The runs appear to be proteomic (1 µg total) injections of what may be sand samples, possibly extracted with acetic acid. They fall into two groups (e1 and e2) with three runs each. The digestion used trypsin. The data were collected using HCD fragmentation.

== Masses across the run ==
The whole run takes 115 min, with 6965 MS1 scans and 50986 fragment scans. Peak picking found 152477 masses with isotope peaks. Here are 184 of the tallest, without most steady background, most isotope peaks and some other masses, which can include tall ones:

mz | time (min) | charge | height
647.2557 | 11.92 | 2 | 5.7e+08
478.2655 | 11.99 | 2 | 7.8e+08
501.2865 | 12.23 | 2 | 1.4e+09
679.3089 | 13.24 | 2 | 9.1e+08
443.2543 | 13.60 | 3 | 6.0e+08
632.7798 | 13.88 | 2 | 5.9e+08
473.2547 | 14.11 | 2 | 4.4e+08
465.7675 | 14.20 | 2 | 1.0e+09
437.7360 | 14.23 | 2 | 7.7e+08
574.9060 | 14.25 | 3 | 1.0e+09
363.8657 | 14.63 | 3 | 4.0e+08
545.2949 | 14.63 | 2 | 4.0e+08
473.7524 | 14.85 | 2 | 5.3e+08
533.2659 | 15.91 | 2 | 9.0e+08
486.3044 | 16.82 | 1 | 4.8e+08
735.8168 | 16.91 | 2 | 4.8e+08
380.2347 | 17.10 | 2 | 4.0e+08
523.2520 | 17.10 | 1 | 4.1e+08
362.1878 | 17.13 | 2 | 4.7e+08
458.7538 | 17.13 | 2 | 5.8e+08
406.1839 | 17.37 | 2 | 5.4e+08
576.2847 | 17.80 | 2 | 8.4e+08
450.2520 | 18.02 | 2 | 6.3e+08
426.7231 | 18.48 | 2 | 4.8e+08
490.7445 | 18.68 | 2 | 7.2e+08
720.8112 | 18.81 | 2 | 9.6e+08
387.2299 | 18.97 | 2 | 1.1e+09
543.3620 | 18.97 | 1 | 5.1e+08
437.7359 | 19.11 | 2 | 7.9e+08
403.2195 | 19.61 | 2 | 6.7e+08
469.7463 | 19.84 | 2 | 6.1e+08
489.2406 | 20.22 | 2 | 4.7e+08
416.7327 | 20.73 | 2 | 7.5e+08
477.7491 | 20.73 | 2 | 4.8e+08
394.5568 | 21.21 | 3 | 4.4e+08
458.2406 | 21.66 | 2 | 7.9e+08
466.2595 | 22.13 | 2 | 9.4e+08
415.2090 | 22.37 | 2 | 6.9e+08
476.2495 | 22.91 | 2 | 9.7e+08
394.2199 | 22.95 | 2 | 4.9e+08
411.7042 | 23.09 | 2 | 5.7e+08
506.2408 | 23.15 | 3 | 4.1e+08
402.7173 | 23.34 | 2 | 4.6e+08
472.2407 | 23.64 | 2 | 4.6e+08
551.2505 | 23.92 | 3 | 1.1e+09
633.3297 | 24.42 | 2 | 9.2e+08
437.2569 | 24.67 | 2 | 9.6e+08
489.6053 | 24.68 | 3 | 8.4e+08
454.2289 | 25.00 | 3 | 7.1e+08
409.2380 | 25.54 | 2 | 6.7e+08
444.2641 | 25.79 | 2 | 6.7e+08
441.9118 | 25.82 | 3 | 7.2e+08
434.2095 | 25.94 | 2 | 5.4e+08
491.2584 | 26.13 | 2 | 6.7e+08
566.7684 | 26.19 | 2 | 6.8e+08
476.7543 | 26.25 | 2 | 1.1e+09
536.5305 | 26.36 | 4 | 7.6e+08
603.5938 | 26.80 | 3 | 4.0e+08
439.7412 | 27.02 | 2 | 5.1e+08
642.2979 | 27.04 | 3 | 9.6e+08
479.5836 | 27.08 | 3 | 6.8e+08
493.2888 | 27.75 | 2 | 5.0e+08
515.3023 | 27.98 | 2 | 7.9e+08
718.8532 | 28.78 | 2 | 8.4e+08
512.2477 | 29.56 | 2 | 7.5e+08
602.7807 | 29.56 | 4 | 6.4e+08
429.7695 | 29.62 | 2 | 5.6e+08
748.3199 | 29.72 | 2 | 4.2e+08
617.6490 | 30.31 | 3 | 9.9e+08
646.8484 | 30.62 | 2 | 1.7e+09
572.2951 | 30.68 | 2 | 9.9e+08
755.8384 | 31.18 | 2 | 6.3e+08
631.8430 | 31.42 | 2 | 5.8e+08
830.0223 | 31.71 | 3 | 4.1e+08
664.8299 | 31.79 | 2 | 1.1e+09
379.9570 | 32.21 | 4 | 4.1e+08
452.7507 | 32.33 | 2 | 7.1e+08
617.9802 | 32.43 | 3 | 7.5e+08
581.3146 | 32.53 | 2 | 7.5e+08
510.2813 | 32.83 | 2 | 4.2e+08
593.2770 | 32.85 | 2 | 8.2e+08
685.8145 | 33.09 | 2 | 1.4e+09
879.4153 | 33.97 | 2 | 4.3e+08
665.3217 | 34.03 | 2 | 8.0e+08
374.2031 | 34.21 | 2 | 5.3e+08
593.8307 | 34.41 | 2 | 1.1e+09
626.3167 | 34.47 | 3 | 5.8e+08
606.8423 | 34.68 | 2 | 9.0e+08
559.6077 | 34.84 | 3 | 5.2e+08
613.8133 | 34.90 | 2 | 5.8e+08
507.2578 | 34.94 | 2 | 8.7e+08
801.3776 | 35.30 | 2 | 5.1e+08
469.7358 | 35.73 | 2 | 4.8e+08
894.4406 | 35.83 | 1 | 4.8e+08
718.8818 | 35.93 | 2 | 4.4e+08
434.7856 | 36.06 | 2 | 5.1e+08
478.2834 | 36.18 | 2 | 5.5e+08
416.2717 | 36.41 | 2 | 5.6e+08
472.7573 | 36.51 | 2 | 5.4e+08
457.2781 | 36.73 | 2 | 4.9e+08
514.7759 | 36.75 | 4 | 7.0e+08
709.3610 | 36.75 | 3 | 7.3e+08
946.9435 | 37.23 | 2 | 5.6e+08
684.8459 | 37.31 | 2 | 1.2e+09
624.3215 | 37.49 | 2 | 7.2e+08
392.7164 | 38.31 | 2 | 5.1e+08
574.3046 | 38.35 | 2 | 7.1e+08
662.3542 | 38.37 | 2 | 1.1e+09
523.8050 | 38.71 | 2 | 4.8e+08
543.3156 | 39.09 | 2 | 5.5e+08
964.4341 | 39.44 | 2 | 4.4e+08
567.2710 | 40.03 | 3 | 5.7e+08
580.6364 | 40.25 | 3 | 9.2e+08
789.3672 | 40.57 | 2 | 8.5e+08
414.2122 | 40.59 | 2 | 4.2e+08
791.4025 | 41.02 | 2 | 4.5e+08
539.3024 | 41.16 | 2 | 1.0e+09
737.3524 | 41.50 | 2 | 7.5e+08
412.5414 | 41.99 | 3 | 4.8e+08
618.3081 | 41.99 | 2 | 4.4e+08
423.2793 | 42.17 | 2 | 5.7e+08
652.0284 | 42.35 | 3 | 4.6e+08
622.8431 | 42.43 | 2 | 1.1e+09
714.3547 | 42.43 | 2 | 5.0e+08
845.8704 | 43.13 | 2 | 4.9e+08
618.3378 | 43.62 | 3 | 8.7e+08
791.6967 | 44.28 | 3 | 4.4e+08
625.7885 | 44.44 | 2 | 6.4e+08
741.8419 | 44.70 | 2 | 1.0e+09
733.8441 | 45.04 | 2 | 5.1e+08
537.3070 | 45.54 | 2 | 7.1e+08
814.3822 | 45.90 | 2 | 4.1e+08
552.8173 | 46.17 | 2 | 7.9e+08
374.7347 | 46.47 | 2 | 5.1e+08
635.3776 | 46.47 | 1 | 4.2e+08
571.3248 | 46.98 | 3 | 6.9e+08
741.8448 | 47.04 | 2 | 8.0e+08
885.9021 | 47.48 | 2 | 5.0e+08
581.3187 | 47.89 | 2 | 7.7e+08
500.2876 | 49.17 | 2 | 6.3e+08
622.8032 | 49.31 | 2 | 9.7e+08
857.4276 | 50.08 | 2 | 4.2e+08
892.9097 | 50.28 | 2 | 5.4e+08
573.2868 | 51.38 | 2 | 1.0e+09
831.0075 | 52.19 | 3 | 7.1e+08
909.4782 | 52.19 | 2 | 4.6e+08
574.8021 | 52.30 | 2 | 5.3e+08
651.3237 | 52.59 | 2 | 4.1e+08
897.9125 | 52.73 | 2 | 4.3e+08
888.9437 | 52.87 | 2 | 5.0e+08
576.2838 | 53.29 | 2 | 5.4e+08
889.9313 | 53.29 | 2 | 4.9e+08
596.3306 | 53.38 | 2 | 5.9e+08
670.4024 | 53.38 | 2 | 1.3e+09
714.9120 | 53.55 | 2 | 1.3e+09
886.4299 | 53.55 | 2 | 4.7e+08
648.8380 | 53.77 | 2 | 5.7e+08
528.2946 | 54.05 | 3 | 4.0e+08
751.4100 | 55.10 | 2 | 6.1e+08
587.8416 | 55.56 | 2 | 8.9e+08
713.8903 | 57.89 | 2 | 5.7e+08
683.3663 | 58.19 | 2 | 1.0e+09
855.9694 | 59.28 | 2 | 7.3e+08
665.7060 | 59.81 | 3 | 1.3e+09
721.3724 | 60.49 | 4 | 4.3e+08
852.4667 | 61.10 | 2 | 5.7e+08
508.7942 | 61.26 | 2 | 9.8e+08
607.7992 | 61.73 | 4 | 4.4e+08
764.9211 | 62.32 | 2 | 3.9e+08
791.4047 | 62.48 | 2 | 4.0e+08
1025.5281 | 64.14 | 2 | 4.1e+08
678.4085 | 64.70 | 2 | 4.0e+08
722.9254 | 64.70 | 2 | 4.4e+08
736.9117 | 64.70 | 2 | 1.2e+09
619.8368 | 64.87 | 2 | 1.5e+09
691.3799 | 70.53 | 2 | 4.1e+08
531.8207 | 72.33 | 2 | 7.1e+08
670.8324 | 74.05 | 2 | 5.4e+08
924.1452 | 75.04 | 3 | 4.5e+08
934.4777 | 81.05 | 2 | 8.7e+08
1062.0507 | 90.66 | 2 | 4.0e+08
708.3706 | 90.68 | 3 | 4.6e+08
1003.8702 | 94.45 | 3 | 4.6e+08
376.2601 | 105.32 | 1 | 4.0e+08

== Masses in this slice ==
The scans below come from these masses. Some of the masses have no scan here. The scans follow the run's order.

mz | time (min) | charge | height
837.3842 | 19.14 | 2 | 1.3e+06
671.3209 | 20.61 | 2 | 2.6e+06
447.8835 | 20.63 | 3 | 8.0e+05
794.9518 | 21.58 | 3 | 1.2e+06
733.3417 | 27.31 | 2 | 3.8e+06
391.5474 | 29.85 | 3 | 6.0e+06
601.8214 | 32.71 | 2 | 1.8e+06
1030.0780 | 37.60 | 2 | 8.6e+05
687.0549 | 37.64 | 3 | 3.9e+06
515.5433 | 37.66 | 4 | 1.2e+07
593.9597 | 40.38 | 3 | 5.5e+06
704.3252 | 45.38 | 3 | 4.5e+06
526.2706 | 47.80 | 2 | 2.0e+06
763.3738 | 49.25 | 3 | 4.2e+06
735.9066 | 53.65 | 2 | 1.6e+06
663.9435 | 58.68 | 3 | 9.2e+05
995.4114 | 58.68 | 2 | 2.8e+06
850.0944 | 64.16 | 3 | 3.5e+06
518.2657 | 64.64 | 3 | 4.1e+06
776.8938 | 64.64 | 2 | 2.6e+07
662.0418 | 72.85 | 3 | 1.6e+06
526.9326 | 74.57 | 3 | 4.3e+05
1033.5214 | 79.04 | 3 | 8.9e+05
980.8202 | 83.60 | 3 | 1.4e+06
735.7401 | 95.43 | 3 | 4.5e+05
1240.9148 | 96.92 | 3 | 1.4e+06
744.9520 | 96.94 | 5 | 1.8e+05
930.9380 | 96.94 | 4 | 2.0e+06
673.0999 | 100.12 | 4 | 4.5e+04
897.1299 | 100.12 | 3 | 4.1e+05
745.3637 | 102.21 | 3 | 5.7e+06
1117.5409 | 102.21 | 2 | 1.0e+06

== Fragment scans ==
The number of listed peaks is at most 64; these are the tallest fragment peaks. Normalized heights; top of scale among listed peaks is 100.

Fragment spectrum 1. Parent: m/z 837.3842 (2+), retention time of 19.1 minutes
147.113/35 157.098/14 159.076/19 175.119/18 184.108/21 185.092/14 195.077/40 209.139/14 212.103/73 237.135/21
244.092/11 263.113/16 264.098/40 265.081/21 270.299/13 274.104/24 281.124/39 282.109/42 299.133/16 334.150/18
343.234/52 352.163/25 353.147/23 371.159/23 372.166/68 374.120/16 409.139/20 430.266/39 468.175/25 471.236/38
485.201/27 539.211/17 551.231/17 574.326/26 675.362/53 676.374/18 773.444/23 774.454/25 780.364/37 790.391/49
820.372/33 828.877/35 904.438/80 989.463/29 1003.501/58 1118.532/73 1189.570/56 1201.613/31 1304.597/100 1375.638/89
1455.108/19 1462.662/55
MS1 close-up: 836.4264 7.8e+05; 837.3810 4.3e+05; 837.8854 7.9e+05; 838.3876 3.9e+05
Top hit: NPSADADVNDTGSSPVK (prob. 99%)
Fragment assignments:
  147.113 y1+
  157.098 int. PS-CO
  159.076 int. SA
  184.108 a2+
  185.092 int. PS
  195.077 b2-NH3+
  212.103 b2+
  274.104 int. SAD
  281.124 b3-H2O+
  282.109 b3-NH3+
  299.133 b3+
  343.234 y3+
  352.163 b4-H2O+
  353.147 b4-NH3+
  371.159 int. PSAD
  430.266 y4+
  468.175 b5-NH3+
  485.201 b5+
  539.211 b6-NH3+
  574.326 y6+
  675.362 y7+
  780.364 y16++
  790.391 y8+
  828.877 parent-NH3++
  904.438 y9+
  1003.501 y10+
  1118.532 y11+
  1189.570 y12+
  1304.597 y13+
  1375.638 y14+
  1462.662 y15+
Likely also present: YAHVIVAGEGAAGNNTK, 2+, precursor 836.43. Ions: b3+ 372.166, b4+ 471.236, y11+ 989.463, y13+ 1201.613

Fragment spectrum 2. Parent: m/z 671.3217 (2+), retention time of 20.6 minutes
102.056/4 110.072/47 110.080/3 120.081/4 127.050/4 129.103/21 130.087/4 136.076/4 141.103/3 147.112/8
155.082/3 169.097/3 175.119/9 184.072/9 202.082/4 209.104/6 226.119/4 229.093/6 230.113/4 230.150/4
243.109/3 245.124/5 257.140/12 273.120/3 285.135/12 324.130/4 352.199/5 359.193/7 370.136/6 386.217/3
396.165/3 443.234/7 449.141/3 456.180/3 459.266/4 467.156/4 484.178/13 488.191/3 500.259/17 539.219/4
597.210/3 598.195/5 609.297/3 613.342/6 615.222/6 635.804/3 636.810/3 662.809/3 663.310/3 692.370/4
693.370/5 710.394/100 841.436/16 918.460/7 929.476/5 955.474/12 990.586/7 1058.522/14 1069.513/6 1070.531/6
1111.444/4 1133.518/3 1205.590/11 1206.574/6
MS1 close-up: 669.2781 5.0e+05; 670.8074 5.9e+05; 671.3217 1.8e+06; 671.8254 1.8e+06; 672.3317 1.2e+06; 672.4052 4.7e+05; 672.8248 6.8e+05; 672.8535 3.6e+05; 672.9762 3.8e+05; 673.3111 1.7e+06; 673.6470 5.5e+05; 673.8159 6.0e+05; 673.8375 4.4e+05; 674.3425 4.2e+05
Top hit: GSGANNMPLGGPNR (prob. 99%)
Fragment assignments:
  127.050 b2-H2O+
  155.082 int. GP
  175.119 y1+
  184.072 b3-H2O+
  202.082 b3+
  229.093 int. NN
  243.109 int. GAN
  245.124 a4+
  273.120 b4+
  370.136 b5-NH3+
  386.217 y3+
  443.234 y4+
  484.178 b6-NH3+
  500.259 y5+
  613.342 y6+
  615.222 b7-NH3+
  662.809 parent-NH3++
  663.310 parent-NH3++ 13C
  693.370 y7-NH3+
  710.394 y7+
  841.436 y8+
  955.474 y9+
  1069.513 y10+

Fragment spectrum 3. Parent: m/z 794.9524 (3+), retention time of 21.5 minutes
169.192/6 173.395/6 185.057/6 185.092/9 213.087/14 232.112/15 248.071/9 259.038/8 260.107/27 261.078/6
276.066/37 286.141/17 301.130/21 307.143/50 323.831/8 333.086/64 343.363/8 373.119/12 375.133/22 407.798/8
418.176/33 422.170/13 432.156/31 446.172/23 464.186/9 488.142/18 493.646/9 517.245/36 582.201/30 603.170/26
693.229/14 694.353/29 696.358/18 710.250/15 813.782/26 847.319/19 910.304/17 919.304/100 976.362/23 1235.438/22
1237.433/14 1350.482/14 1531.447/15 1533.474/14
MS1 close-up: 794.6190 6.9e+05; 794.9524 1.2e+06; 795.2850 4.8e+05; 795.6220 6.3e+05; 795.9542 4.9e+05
Top hit: VC(cam)DGIPDC(cam)DDGSDEHQC(cam)DC(cam)K via the M+1 peak (prob. 99%)
Fragment assignments:
  185.092 int. PD-CO
  213.087 int. PD
  232.112 a2+
  248.071 int. C(cam)D-CO
  260.107 b2+
  276.066 int. C(cam)D
  286.141 int. DGI
  307.143 y2+
  333.086 int. C(cam)DG
  373.119 int. PDC(cam)
  375.133 b3+
  422.170 y3+
  432.156 b4+
  446.172 int. C(cam)DGI
  488.142 int. PDC(cam)D
  582.201 y4+
  603.170 int. PDC(cam)DD
  693.229 y5-NH3+
  847.319 y6+
  910.304 y15-H2O++
  919.304 y15++
  976.362 y7+
  1235.438 y10+

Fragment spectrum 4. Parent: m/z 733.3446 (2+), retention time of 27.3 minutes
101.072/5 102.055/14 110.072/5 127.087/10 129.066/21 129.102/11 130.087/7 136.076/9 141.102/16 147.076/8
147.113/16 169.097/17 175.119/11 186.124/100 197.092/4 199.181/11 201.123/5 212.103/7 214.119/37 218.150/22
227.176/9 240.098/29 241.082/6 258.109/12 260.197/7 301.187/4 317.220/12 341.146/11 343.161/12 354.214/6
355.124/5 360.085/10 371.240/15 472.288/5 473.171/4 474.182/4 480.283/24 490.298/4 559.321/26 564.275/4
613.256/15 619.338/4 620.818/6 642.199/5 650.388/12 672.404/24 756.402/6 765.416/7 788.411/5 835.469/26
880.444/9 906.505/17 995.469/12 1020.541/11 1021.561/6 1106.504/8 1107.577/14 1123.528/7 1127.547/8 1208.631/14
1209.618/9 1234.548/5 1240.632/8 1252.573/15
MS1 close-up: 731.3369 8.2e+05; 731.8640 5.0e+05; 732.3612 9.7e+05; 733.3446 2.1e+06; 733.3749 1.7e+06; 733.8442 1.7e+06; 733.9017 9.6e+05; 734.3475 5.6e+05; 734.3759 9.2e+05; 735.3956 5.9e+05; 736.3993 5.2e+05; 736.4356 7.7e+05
Top hit: NVEQDDDGIYVAK (prob. 99%)
Fragment assignments:
  101.072 imm. Q
  102.055 imm. E
  129.102 y1-H2O+
  130.087 y1-NH3+
  136.076 imm. Y
  147.113 y1+
  186.124 a2+
  197.092 b2-NH3+
  201.123 y2-NH3+
  214.119 b2+
  218.150 y2+
  317.220 y3+
  343.161 b3+
  480.283 y4+
  650.388 y6+
  765.416 y7+
  880.444 y8+
  995.469 y9+
  1106.504 y10-NH3+
  1123.528 y10+
  1252.573 y11+
Likely also present: EQTSNAYISTPVR, 2+, precursor 733.37. Ions: y1+ 175.119, b2+ 258.109, y3+ 371.240, y4+ 472.288, y5+ 559.321, y6+ 672.404, y7+ 835.469, y8+ 906.505, y10+ 1107.577, y11+ 1208.631

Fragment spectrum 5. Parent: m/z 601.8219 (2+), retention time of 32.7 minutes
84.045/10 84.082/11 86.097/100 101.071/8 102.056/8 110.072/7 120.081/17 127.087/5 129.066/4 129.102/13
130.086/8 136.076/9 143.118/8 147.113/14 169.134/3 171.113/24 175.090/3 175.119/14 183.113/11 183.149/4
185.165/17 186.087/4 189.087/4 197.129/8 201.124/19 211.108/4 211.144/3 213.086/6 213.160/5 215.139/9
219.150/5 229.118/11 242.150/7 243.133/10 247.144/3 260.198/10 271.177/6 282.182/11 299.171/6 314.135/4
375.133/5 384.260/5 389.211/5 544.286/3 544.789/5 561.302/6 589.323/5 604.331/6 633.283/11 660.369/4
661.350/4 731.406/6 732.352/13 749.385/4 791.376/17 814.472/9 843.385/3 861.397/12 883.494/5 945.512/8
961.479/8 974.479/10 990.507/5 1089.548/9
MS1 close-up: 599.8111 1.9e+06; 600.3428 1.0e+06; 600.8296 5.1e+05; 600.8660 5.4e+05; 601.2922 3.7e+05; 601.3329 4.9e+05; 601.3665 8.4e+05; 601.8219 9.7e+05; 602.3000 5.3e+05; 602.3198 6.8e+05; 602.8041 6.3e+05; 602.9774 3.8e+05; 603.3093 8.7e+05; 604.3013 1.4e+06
Top hit: LGAGLSDAEEIK (prob. 90%)
Fragment assignments:
  84.045 imm. E-H2O
  84.082 imm. K-NH3
  86.097 imm. L/I
  102.056 imm. E
  129.102 y1-H2O+
  130.086 y1-NH3+
  143.118 a2+
  147.113 y1+
  171.113 b2+
  186.087 int. GAG
  242.150 b3+
  260.198 y2+
  271.177 a4+
  299.171 b4+
  589.323 y5+
  791.376 y7+
  961.479 y9+
  1089.548 y11+

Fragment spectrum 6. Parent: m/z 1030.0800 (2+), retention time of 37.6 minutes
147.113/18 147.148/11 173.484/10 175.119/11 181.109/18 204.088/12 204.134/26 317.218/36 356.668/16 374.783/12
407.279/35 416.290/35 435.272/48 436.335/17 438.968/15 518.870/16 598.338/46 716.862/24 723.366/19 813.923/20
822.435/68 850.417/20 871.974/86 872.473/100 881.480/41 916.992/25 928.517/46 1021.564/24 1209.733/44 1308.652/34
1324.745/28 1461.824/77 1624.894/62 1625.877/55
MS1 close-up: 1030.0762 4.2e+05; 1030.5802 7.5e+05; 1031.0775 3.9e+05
Top hit: LLAHYHDNVRPDIVVLGK (prob. 99%)
Fragment assignments:
  147.113 y1+
  204.134 y2+
  317.218 y3+
  407.279 a4+
  416.290 y4+
  435.272 b4+
  598.338 b5+
  813.923 b14-NH3++
  822.435 b14++
  850.417 b7+
  871.974 b15++
  872.473 y15-H2O++
  881.480 y15++
  916.992 y16++
  928.517 b16++
  1021.564 parent-NH3++
  1209.733 y11+
  1324.745 y12+
  1461.824 y13+
  1624.894 y14+
  1625.877 b14-H2O+

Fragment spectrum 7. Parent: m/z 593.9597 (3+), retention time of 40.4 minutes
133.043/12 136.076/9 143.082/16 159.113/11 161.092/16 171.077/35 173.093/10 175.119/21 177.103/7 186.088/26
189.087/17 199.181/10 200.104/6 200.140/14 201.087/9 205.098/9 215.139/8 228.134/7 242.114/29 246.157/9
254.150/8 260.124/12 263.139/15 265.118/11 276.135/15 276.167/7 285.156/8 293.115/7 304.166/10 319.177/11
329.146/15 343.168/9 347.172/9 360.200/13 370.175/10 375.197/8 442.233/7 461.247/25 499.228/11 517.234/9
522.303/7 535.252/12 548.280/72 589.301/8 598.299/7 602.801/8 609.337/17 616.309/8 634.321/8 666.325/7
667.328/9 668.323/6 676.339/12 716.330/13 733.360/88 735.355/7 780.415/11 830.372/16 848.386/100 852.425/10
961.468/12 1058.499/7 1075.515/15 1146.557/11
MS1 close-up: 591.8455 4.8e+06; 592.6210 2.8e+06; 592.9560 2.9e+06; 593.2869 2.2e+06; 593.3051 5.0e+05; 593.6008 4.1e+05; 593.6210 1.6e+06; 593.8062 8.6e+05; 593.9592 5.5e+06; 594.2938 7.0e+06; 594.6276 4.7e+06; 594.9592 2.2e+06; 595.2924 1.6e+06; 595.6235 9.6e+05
Top hit: STAAGFVANIDGQSTNAR (prob. 99%)
Fragment assignments:
  143.082 int. AA
  161.092 a2+
  171.077 b2-H2O+
  173.093 int. TA
  175.119 y1+
  177.103 int. GF-CO
  186.088 int. AN
  189.087 b2+
  200.104 int. AAG
  200.140 int. NI-CO
  205.098 int. GF
  228.134 int. NI
  242.114 b3-H2O+
  246.157 y2+
  260.124 b3+
  276.135 int. AGF
  285.156 int. VAN
  304.166 int. GFV
  347.172 int. AAGF
  360.200 y3+
  370.175 b5-H2O+
  461.247 y4+
  535.252 b6+
  548.280 y5+
  616.309 b7-H2O+
  634.321 b7+
  676.339 y6+
  716.330 y7-NH3+
  733.360 y7+
  830.372 y8-H2O+
  848.386 y8+
  961.468 y9+
  1075.515 y10+
  1146.557 y11+

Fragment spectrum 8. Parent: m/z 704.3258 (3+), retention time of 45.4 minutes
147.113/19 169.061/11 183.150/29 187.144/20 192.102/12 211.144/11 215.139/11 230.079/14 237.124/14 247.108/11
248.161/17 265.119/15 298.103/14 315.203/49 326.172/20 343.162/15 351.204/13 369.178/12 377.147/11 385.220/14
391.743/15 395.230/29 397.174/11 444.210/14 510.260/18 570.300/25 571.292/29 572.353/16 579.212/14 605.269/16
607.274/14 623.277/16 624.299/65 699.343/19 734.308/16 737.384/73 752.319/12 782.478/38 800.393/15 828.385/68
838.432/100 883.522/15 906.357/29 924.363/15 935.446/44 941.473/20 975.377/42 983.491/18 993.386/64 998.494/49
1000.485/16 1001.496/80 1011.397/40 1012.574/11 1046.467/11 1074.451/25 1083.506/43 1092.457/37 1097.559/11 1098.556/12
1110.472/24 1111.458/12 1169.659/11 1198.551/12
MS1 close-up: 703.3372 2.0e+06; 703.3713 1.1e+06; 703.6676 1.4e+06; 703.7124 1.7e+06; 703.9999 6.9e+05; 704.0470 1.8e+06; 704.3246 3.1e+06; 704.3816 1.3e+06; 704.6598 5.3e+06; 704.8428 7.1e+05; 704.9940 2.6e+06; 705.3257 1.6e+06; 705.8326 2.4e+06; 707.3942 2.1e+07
Top hit: EGEVAHEGDSVYTLNDFTK (prob. 99%)
Fragment assignments:
  147.113 y1+
  169.061 b2-H2O+
  187.144 int. TL-CO
  215.139 int. TL
  230.079 int. ND
  237.124 int. YT-CO
  247.108 int. YT-H2O
  248.161 y2+
  265.119 int. YT
  298.103 b3-H2O+
  343.162 int. LND
  377.147 int. NDF
  395.230 y3+
  397.174 b4-H2O+
  444.210 int. TLND
  510.260 y4+
  605.269 b6-H2O+
  607.274 y5-NH3+
  623.277 b6+
  624.299 y5+
  734.308 b7-H2O+
  737.384 y6+
  752.319 b7+
  838.432 y7+
  906.357 b9-H2O+
  924.363 b9+
  983.491 y8-H2O+
  993.386 b10-H2O+
  1001.496 y8+
  1011.397 b10+
  1092.457 b11-H2O+
  1110.472 b11+
Likely also present: RLDGEQEIGVETPIGTVPAK, 3+, precursor 703.71. Ions: y3+ 315.203, b3+ 385.220, b6+ 699.343, y8+ 782.478, b7+ 828.385, y9+ 883.522, b8+ 941.473, b9+ 998.494, y10+ 1012.574, b10+ 1097.559

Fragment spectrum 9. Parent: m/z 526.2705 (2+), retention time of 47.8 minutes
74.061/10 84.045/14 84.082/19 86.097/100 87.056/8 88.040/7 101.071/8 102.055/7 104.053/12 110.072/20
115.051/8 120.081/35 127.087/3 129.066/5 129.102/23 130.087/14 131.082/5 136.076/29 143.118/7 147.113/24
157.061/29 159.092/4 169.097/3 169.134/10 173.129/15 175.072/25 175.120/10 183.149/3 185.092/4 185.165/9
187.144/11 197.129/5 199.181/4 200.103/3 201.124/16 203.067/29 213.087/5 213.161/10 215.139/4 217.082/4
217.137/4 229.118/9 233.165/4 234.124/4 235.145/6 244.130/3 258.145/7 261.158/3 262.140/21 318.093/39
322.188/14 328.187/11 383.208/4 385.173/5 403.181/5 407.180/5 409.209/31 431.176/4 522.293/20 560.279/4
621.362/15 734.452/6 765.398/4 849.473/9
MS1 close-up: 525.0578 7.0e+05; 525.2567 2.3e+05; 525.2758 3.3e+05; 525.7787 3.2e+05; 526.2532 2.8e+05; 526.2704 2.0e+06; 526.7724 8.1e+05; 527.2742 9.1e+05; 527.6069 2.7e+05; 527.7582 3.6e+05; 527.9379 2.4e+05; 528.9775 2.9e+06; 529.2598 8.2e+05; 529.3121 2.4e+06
Top hit: SDDLVIFDK (prob. 99%)
Fragment assignments:
  84.082 imm. K-NH3
  86.097 imm. L/I
  88.040 imm. D
  120.081 imm. F
  129.102 y1-H2O+
  130.087 y1-NH3+
  147.113 y1+
  175.072 a2+
  185.165 int. LV-CO
  201.124 int. DL-CO
  203.067 b2+
  213.161 int. LV
  229.118 int. DL
  233.165 int. IF-CO
  244.130 y2-H2O+
  261.158 int. IF
  262.140 y2+
  318.093 b3+
  328.187 int. DLV
  403.181 a4+
  409.209 y3+
  431.176 b4+
  522.293 y4+
  621.362 y5+
  734.452 y6+
  849.473 y7+

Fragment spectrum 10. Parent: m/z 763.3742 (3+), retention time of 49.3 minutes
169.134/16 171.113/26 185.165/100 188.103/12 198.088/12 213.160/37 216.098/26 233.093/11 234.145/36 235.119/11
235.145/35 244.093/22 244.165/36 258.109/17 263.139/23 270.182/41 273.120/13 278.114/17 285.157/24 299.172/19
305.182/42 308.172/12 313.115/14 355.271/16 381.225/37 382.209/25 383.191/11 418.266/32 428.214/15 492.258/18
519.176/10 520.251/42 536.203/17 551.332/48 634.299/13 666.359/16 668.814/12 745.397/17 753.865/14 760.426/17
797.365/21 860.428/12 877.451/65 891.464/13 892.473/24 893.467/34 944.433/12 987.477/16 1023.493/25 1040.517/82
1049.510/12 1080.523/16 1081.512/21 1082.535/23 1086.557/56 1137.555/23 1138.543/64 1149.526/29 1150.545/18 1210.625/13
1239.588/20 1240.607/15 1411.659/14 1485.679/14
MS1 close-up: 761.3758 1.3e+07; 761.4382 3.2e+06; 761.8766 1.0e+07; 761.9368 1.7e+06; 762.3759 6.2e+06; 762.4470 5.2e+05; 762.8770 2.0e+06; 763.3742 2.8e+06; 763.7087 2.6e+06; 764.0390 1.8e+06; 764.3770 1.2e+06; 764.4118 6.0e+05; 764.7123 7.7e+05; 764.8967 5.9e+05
Top hit: VIGIQEYDC(cam)AVYNPDGIHPK (prob. 99%)
Fragment assignments:
  185.165 a2+
  213.160 b2+
  244.165 y2+
  270.182 b3+
  299.172 int. GIQ
  308.172 int. GIH
  381.225 y3+
  382.209 y7++
  383.191 int. PDGI
  428.214 int. GIQE
  520.251 int. PDGIH
  536.203 int. QEYD
  551.332 y5+
  666.359 y6+
  745.397 y7-H2O+
  860.428 y8-NH3+
  877.451 y8+
  1023.493 y9-NH3+
  1040.517 y9+
  1149.526 b10+
  1210.625 y11+
  1411.659 b12+
  1485.679 y13+

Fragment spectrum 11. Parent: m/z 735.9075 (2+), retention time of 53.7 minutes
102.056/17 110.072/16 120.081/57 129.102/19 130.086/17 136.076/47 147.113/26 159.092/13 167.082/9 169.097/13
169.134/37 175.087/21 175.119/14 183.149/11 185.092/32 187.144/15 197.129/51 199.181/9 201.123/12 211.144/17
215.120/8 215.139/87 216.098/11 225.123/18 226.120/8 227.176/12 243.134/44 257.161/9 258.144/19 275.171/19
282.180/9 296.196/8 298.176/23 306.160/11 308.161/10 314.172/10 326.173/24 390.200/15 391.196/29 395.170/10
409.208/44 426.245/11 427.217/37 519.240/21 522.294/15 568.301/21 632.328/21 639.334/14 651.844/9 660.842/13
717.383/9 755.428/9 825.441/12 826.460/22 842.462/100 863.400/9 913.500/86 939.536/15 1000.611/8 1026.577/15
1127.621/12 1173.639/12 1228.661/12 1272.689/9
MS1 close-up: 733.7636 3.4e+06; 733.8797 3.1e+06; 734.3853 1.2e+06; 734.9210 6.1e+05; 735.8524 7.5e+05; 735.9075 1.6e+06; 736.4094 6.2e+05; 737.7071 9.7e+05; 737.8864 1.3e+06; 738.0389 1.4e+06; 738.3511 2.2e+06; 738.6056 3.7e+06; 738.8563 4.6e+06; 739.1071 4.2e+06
Top hit: ELTTIAPLLEDQK (prob. 99%)
Fragment assignments:
  102.056 a1+
  129.102 y1-H2O+
  130.086 y1-NH3+
  147.113 y1+
  169.097 int. AP
  183.149 int. PL-CO
  199.181 int. LL-CO
  211.144 int. PL
  215.139 a2+
  225.123 b2-H2O+
  227.176 int. LL
  243.134 b2+
  257.161 y2-H2O+
  258.144 y2-NH3+
  275.171 y2+
  282.180 int. IAP
  326.173 b3-H2O+
  390.200 y3+
  427.217 b4-H2O+
  519.240 y4+
  568.301 int. PLLED
  632.328 y5+
  825.441 y7-NH3+
  842.462 y7+
  913.500 y8+
  1026.577 y9+
  1127.621 y10+
  1228.661 y11+

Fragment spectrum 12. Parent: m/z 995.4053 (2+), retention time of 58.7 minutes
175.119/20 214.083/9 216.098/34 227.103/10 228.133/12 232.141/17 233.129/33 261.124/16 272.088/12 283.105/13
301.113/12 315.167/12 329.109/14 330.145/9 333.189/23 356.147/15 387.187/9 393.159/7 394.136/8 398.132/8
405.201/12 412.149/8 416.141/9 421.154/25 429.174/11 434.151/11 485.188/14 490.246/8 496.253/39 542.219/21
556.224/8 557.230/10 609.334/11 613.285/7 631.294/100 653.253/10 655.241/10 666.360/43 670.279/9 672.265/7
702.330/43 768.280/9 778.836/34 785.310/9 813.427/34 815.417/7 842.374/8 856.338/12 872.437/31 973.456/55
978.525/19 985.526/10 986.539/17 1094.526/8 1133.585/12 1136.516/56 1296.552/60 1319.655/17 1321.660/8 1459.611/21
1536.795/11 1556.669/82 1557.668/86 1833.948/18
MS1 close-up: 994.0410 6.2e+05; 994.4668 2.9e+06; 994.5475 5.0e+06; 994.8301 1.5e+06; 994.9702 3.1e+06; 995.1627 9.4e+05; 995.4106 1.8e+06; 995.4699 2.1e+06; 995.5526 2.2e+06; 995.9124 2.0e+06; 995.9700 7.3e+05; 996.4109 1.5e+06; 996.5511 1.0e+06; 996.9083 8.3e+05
Top hit: DSSGSPYC(cam)YC(cam)FGLYTGR (prob. 90%)
Fragment assignments:
  175.119 y1+
  232.141 y2+
  233.129 int. PY-CO
  261.124 int. PY
  272.088 b3-H2O+
  329.109 b4-H2O+
  333.189 y3+
  416.141 b5-H2O+
  421.154 int. PYC(cam)
  434.151 b5+
  496.253 y4+
  609.334 y5+
  666.360 y6+
  778.836 y12++
  813.427 y7+
  973.456 y8+
  1136.516 y9+
  1296.552 y10+
  1459.611 y11+
  1556.669 y12+
  1557.668 y12+ 13C

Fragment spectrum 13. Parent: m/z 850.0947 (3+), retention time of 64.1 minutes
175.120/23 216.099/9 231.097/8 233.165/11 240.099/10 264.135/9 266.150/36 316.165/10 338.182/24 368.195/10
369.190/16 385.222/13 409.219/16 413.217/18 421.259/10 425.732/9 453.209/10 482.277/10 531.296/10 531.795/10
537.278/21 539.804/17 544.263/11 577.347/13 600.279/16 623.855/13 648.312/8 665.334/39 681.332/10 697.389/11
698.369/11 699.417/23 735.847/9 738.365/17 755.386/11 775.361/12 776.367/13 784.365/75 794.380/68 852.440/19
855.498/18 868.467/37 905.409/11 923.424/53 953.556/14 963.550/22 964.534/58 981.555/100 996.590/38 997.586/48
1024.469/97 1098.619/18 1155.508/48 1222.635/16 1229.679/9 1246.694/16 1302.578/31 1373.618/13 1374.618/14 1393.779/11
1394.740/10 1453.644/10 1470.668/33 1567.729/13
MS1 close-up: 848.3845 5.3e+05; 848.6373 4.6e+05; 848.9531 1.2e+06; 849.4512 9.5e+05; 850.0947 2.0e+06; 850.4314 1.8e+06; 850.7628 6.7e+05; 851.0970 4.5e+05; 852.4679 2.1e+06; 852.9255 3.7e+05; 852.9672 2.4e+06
Top hit: QYLGVHGLLPPAFMTEEQQAYR (prob. 99%)
Fragment assignments:
  175.120 y1+
  231.097 int. TE
  264.135 a2+
  266.150 int. PPA
  316.165 int. PAF
  338.182 y2+
  369.190 b7-H2O++
  409.219 y3+
  413.217 int. PPAF
  421.259 int. HGLL
  425.732 b8-H2O++
  453.209 y7-H2O++
  482.277 b9-H2O++
  531.296 b10-NH3++
  531.795 b10-NH3++ 13C
  537.278 y4+
  539.804 b10++
  544.263 int. PPAFM
  623.855 b12++
  648.312 y5-NH3+
  665.334 y5+
  681.332 b6-NH3+
  697.389 b13++
  698.369 b6+
  735.847 y12++
  738.365 b7-NH3+
  755.386 b7+
  775.361 y13-H2O++
  776.367 y6-H2O+
  784.365 y13++
  794.380 y6+
  868.467 b8+
  905.409 y7-H2O+
  923.424 y7+
  953.556 a9+
  963.550 b9-H2O+
  964.534 b9-NH3+
  981.555 b9+
  1024.469 y8+
  1155.508 y9+
  1229.679 b12-NH3+
  1246.694 b12+
  1302.578 y10+
  1373.618 y11+
  1374.618 y11+ 13C
  1393.779 b13+
  1453.644 y12-NH3+
  1470.668 y12+
  1567.729 y13+

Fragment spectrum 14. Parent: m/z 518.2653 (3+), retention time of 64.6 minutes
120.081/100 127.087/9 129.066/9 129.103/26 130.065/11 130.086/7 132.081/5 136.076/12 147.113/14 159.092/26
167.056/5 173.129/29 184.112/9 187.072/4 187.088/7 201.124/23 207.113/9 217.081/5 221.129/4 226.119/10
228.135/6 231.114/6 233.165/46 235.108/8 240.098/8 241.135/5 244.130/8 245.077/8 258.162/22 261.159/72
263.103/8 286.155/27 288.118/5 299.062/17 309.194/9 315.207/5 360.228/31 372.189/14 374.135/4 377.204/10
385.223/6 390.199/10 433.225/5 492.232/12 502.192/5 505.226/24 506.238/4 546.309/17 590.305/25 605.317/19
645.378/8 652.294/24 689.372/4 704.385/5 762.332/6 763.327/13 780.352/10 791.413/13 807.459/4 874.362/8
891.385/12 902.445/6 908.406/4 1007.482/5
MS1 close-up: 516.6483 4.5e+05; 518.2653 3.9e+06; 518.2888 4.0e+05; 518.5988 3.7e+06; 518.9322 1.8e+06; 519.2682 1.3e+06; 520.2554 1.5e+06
Top hit: FLVWVQQFDENK (prob. 99%)
Fragment assignments:
  120.081 imm. F
  129.103 y1-H2O+
  130.086 y1-NH3+
  147.113 y1+
  159.092 imm. W
  187.088 y3-NH3++
  217.081 int. DE-CO
  228.135 int. VQ
  233.165 a2+
  235.108 int. FD-CO
  244.130 y2-NH3+
  245.077 int. DE
  258.162 int. VW-CO
  261.159 b2+
  263.103 int. FD
  286.155 int. VW
  360.228 b3+
  372.189 y3-H2O+
  385.223 int. VWV
  390.199 y3+
  505.226 y4+
  546.309 b4+
  645.378 b5+
  652.294 y5+
  763.327 y6-NH3+
  780.352 y6+
  891.385 y7-NH3+
  908.406 y7+
  1007.482 y8+

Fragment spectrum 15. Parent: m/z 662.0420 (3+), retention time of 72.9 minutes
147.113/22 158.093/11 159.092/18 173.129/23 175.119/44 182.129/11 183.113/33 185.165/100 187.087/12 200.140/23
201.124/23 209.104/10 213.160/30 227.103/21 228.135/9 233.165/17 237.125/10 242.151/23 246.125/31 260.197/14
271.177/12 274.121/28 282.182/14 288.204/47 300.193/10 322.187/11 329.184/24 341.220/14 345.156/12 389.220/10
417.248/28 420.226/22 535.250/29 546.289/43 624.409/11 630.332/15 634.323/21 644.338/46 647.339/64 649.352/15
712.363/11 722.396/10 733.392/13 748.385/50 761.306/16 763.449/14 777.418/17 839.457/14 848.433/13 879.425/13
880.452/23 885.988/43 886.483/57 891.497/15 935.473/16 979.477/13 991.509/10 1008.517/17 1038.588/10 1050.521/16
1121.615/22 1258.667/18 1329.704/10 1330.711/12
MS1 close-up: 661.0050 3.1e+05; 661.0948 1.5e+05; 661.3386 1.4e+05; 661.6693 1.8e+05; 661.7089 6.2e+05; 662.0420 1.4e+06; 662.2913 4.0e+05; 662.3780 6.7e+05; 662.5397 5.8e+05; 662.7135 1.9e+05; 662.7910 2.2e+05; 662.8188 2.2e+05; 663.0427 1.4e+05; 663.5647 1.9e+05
Top hit: LVSLQLAHLQFVVDC(cam)LK via the M+1 peak (prob. 98%)
Fragment assignments:
  147.113 y1+
  185.165 a2+
  213.160 b2+
  260.197 y2+
  282.182 b3-H2O+
  300.193 b3+
  322.187 int. LAH
  329.184 int. SLQ
  389.220 int. LQF
  420.226 y3+
  535.250 y4+
  634.323 y5+
  733.392 y6+
  777.418 y13-NH3++
  880.452 y7+
  885.988 y15++
  886.483 y15++ 13C
  991.509 y8-NH3+
  1008.517 y8+
  1121.615 y9+
  1258.667 y10+
  1329.704 y11+
  1330.711 y11+ 13C

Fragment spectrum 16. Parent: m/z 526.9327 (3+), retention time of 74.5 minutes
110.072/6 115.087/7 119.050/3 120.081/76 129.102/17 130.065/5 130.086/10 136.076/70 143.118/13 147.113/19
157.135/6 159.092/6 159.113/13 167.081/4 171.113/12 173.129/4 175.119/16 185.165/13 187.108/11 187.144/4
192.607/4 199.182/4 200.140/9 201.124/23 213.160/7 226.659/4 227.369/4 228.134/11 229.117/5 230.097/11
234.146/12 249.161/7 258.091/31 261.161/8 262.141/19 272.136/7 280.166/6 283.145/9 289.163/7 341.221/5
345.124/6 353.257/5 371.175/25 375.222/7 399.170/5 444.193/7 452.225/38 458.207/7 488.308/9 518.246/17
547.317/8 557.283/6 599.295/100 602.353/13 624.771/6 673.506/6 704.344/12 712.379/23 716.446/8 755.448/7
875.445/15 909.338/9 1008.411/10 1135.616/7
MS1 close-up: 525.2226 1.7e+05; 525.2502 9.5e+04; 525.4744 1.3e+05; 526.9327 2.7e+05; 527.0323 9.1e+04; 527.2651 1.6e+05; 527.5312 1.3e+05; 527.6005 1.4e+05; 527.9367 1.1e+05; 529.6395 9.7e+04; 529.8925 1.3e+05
Top hit: VSPC(cam)LFYIFYNR (prob. 99%)
Fragment assignments:
  120.081 imm. F
  136.076 imm. Y
  159.113 a2+
  175.119 y1+
  187.108 b2+
  230.097 int. PC(cam)-CO
  258.091 int. PC(cam)
  261.161 int. LF
  272.136 y2-NH3+
  289.163 y2+
  345.124 int. SPC(cam)
  371.175 int. PC(cam)L
  444.193 b4+
  452.225 y3+
  458.207 int. SPC(cam)L
  518.246 int. PC(cam)LF
  599.295 y4+
  704.344 b6+
  712.379 y5+
  875.445 y6+

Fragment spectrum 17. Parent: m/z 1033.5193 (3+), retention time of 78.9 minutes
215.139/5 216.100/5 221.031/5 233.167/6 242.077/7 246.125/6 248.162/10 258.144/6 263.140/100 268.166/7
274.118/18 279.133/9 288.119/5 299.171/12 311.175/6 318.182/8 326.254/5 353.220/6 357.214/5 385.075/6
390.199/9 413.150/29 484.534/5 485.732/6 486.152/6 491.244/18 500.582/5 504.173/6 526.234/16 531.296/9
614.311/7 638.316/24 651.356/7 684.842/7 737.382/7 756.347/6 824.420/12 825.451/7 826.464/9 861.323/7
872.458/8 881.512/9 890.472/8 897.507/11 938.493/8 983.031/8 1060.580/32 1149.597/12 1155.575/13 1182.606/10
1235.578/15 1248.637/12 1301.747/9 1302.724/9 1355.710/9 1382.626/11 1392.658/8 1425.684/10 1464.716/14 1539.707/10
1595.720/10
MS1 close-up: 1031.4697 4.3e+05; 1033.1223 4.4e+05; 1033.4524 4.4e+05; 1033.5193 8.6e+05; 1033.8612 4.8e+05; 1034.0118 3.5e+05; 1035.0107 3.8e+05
Top hit: VAFIESLTTADVQGLQENSGTLSVFTNEK (prob. 90%)
Fragment assignments:
  246.125 y4++
  258.144 y2-H2O+
  318.182 b3+
  390.199 y3+
  491.244 y4+
  638.316 y5+
  737.382 y6+
  824.420 y7+
  1182.606 y11+
  1425.684 y13+
  1464.716 y27++

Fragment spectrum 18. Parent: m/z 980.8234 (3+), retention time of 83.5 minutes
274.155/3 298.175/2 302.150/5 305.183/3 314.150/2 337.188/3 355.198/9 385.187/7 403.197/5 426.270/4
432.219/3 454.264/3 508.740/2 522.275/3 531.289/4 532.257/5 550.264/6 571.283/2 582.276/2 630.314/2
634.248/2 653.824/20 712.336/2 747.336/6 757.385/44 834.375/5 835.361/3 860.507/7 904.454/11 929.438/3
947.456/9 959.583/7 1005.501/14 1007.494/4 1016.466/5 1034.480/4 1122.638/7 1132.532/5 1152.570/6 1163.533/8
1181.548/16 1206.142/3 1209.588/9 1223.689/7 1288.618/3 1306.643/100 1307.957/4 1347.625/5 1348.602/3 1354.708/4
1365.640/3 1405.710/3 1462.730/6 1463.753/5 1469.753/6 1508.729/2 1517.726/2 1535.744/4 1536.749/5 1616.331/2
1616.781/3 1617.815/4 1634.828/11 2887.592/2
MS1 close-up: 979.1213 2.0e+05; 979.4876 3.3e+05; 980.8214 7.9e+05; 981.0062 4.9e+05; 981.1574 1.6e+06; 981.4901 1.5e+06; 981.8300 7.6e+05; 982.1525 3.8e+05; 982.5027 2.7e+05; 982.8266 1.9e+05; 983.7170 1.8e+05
Top hit: KDETC(cam)LSISFPSLGVPGFTFPEVAADR (prob. 99%)
Fragment assignments:
  298.175 int. PSL
  302.150 int. PGF
  355.198 int. PSLG
  403.197 int. PGFT
  432.219 y4+
  454.264 int. PSLGV
  508.740 b9-H2O++
  531.289 y5+
  550.264 int. PGFTF
  582.276 b10-H2O++
  634.248 b5+
  653.824 y12++
  747.336 b6+
  757.385 y7+
  834.375 b7+
  904.454 y8+
  929.438 b8-H2O+
  947.456 b8+
  1005.501 y9+
  1016.466 b9-H2O+
  1034.480 b9+
  1152.570 y10+
  1163.533 b10-H2O+
  1181.548 b10+
  1209.588 y11+
  1288.618 y12-H2O+
  1306.643 y12+
  1347.625 b12-H2O+
  1348.602 b12-NH3+
  1365.640 b12+
  1405.710 y13+
  1462.730 y14+
  1517.726 b14-H2O+
  1535.744 b14+
  1536.749 b14+ 13C
  1616.781 b15-H2O+
  1634.828 b15+
Likely also present: IGGTYDMTYVTLDILSAK, 2+, precursor 981.00. Ions: y3+ 305.183, y8+ 860.507, y9+ 959.583, y10+ 1122.638, y11+ 1223.689, y13+ 1469.753

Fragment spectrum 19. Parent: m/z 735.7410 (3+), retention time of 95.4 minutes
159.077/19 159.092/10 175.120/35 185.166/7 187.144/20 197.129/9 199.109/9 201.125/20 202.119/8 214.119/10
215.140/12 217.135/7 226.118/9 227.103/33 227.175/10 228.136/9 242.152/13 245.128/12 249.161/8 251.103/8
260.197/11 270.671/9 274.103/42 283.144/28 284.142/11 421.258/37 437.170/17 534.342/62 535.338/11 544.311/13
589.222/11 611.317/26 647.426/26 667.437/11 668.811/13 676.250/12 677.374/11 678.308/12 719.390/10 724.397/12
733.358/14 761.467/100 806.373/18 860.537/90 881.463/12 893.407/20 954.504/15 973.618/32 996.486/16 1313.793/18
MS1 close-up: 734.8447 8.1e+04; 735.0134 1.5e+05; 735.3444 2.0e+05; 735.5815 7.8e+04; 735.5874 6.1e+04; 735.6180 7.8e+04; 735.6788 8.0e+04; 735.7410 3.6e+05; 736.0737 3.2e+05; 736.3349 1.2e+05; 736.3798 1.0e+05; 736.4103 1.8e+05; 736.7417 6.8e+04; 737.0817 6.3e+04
Top hit: SADYLQQSPELLVNLLFVR (prob. 99%)
Fragment assignments:
  159.077 b2+
  175.120 y1+
  199.109 int. PE-CO
  214.119 int. VN
  227.103 int. PE
  227.175 int. LL
  228.136 int. NL
  242.152 int. LQ
  274.103 b3+
  421.258 y3+
  437.170 b4+
  534.342 y4+
  535.338 y9-NH3++
  647.426 y5+
  678.308 b6+
  761.467 y6+
  806.373 b7+
  860.537 y7+
  893.407 b8+
  973.618 y8+

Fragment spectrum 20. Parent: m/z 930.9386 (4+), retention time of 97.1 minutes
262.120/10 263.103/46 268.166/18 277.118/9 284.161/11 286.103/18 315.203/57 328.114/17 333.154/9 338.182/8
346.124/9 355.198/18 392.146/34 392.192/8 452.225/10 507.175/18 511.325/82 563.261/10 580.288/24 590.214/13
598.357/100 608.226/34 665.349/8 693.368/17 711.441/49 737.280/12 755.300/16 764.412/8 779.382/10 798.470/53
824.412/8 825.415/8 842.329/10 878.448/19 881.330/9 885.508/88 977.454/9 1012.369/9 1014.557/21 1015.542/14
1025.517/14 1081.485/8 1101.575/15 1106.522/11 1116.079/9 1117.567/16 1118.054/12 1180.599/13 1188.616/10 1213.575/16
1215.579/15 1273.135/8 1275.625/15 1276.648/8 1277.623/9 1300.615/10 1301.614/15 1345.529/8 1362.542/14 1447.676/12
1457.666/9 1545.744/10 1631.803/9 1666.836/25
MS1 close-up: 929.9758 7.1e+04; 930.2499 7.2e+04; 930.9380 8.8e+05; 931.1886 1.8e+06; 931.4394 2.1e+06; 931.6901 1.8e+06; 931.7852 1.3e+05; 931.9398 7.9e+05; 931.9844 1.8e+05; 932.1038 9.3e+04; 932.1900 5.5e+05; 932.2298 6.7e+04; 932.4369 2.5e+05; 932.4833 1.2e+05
Top hit: DFEDTFSGMFNAIQNTHVPFFSSSESSLSPVAPK (prob. 99%)
Fragment assignments:
  262.120 int. FN
  263.103 b2+
  268.166 int. PVA
  277.118 int. FE
  284.161 int. SPV
  315.203 y3+
  328.114 int. EDT-H2O
  333.154 int. FNA
  338.182 int. THV
  346.124 int. EDT
  355.198 int. SPVA
  392.146 b3+
  452.225 int. NTHV
  507.175 b4+
  511.325 y5+
  590.214 b5-H2O+
  598.357 y6+
  608.226 b5+
  711.441 y7+
  737.280 b6-H2O+
  755.300 b6+
  798.470 y8+
  825.415 y16-NH3++
  842.329 b7+
  881.330 b8-H2O+
  885.508 y9+
  1012.369 b9-H2O+
  1014.557 y10+
  1101.575 y11+
  1188.616 y12+
  1362.542 b12+
  1666.836 y16+

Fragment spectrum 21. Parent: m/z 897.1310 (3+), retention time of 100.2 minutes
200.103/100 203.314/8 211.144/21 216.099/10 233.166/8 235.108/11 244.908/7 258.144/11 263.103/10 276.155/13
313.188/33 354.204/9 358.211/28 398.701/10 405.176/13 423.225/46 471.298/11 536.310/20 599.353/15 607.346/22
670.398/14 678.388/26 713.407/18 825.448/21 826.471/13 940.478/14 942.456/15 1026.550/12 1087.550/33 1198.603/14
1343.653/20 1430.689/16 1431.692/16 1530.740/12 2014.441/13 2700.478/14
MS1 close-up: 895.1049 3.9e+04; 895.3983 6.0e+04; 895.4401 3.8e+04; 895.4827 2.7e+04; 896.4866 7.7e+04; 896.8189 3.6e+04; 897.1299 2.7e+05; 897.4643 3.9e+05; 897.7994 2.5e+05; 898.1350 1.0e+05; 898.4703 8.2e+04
Top hit: AQLPLFLQNSFSGAQFDFAAIFEK (prob. 99%)
Fragment assignments:
  200.103 b2+
  211.144 int. LP
  216.099 int. SGA
  235.108 int. SF
  258.144 y2-H2O+
  263.103 int. FD
  276.155 y2+
  313.188 b3+
  358.211 int. PLF
  405.176 int. DFAA
  423.225 y3+
  471.298 int. LPLF
  536.310 y4+
  599.353 int. PLFLQ
  607.346 y5+
  670.398 b6+
  678.388 y6+
  825.448 y7+
  940.478 y8+
  1087.550 y9+
  1343.653 y12+
  1430.689 y13+
  1431.692 y13+ 13C

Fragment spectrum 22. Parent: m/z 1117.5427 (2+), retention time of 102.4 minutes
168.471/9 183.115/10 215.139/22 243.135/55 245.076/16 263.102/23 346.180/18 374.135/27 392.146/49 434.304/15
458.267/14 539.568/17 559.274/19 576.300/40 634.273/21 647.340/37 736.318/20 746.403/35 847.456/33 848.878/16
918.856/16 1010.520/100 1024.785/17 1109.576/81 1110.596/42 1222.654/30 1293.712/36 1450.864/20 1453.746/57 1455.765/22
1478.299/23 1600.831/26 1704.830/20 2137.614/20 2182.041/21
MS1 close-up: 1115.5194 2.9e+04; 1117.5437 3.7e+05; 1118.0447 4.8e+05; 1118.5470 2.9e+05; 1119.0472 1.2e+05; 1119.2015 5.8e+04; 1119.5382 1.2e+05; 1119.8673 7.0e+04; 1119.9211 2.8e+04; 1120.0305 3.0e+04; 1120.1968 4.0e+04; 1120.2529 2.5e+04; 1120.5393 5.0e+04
Top hit: LEFDEFC(cam)ALVYTVANTVDK (prob. 99%)
Fragment assignments:
  215.139 a2+
  243.135 b2+
  245.076 int. DE
  263.102 int. FD
  374.135 int. EFD-H2O
  392.146 int. EFD
  559.274 y5-NH3+
  576.300 y5+
  634.273 b5+
  647.340 y6+
  746.403 y7+
  847.456 y8+
  1010.520 y9+
  1109.576 y10+
  1222.654 y11+
  1293.712 y12+
  1453.746 y13+
  1600.831 y14+

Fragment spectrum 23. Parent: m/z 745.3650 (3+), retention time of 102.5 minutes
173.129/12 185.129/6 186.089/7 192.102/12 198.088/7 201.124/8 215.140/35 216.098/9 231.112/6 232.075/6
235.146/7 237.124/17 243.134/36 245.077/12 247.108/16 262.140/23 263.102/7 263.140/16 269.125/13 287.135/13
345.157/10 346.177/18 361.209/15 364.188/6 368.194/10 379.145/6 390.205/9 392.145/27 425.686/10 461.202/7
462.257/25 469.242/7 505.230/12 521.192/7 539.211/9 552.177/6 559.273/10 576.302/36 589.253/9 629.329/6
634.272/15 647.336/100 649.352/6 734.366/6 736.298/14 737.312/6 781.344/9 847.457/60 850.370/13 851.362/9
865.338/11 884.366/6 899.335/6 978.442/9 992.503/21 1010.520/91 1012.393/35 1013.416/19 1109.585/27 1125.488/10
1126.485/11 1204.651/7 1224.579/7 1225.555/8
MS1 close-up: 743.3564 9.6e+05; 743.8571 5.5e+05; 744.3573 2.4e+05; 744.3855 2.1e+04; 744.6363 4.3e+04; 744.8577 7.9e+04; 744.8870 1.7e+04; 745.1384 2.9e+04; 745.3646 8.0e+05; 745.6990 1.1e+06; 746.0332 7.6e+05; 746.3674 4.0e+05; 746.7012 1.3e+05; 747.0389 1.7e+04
The same neutral mass as scan 22, at another charge and at about the same time. Recurring here: scan 22's b2+, b5+, y5+, y6+, y8+, y9+ and y10+.
Top hit: LEFDEFC(cam)ALVYTVANTVDK (prob. 99%)
Fragment assignments:
  173.129 int. TV-CO
  185.129 int. AL
  186.089 int. AN
  198.088 int. NT-H2O
  201.124 int. TV
  215.140 a2+
  216.098 int. NT
  232.075 int. C(cam)A
  235.146 int. VY-CO
  243.134 b2+
  245.077 int. DE
  262.140 y2+
  263.102 int. FD
  263.140 int. VY
  269.125 int. ANT-H2O
  287.135 int. ANT
  345.157 int. C(cam)AL
  346.177 int. VYT-H2O
  361.209 y3+
  364.188 int. VYT
  379.145 int. FC(cam)A
  390.205 b3+
  392.145 int. EFD
  462.257 y4+
  505.230 b4+
  521.192 int. EFDE
  539.211 int. FDEF
  552.177 int. DEFC(cam)
  559.273 y5-NH3+
  576.302 y5+
  629.329 y6-H2O+
  634.272 b5+
  647.336 y6+
  781.344 b6+
  847.457 y8+
  992.503 y9-H2O+
  1010.520 y9+
  1109.585 y10+
  1125.488 b9+
  1126.485 b9+ 13C
  1204.651 y11-H2O+
  1224.579 b10+

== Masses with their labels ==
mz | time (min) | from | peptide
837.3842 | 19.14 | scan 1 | NPSADADVNDTGSSPVK
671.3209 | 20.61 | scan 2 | GSGANNMPLGGPNR
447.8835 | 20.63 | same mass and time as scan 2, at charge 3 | GSGANNMPLGGPNR
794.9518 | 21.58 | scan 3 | VC(cam)DGIPDC(cam)DDGSDEHQC(cam)DC(cam)K via the M+1 peak
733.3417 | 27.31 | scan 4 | NVEQDDDGIYVAK
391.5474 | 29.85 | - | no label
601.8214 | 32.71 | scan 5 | LGAGLSDAEEIK
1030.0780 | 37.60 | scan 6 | LLAHYHDNVRPDIVVLGK
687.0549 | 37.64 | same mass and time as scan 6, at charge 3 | LLAHYHDNVRPDIVVLGK
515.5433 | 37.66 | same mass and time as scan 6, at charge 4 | LLAHYHDNVRPDIVVLGK
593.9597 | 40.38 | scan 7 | STAAGFVANIDGQSTNAR
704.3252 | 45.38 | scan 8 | EGEVAHEGDSVYTLNDFTK
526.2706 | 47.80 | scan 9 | SDDLVIFDK
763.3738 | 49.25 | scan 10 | VIGIQEYDC(cam)AVYNPDGIHPK
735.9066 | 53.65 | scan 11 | ELTTIAPLLEDQK
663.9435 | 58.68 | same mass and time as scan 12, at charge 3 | DSSGSPYC(cam)YC(cam)FGLYTGR
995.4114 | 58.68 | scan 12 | DSSGSPYC(cam)YC(cam)FGLYTGR
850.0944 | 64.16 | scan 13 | QYLGVHGLLPPAFMTEEQQAYR
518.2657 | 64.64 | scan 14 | FLVWVQQFDENK
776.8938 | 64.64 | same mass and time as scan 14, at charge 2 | FLVWVQQFDENK
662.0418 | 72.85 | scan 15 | LVSLQLAHLQFVVDC(cam)LK via the M+1 peak
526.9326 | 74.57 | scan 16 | VSPC(cam)LFYIFYNR
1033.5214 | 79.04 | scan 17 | VAFIESLTTADVQGLQENSGTLSVFTNEK
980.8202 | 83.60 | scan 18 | KDETC(cam)LSISFPSLGVPGFTFPEVAADR
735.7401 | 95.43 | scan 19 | SADYLQQSPELLVNLLFVR
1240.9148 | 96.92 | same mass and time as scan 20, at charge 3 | DFEDTFSGMFNAIQNTHVPFFSSSESSLSPVAPK
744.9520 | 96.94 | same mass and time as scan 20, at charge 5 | DFEDTFSGMFNAIQNTHVPFFSSSESSLSPVAPK
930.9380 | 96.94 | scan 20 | DFEDTFSGMFNAIQNTHVPFFSSSESSLSPVAPK
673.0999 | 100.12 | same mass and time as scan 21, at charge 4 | AQLPLFLQNSFSGAQFDFAAIFEK
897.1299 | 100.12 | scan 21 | AQLPLFLQNSFSGAQFDFAAIFEK
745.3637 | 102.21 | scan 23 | LEFDEFC(cam)ALVYTVANTVDK
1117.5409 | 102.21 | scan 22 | LEFDEFC(cam)ALVYTVANTVDK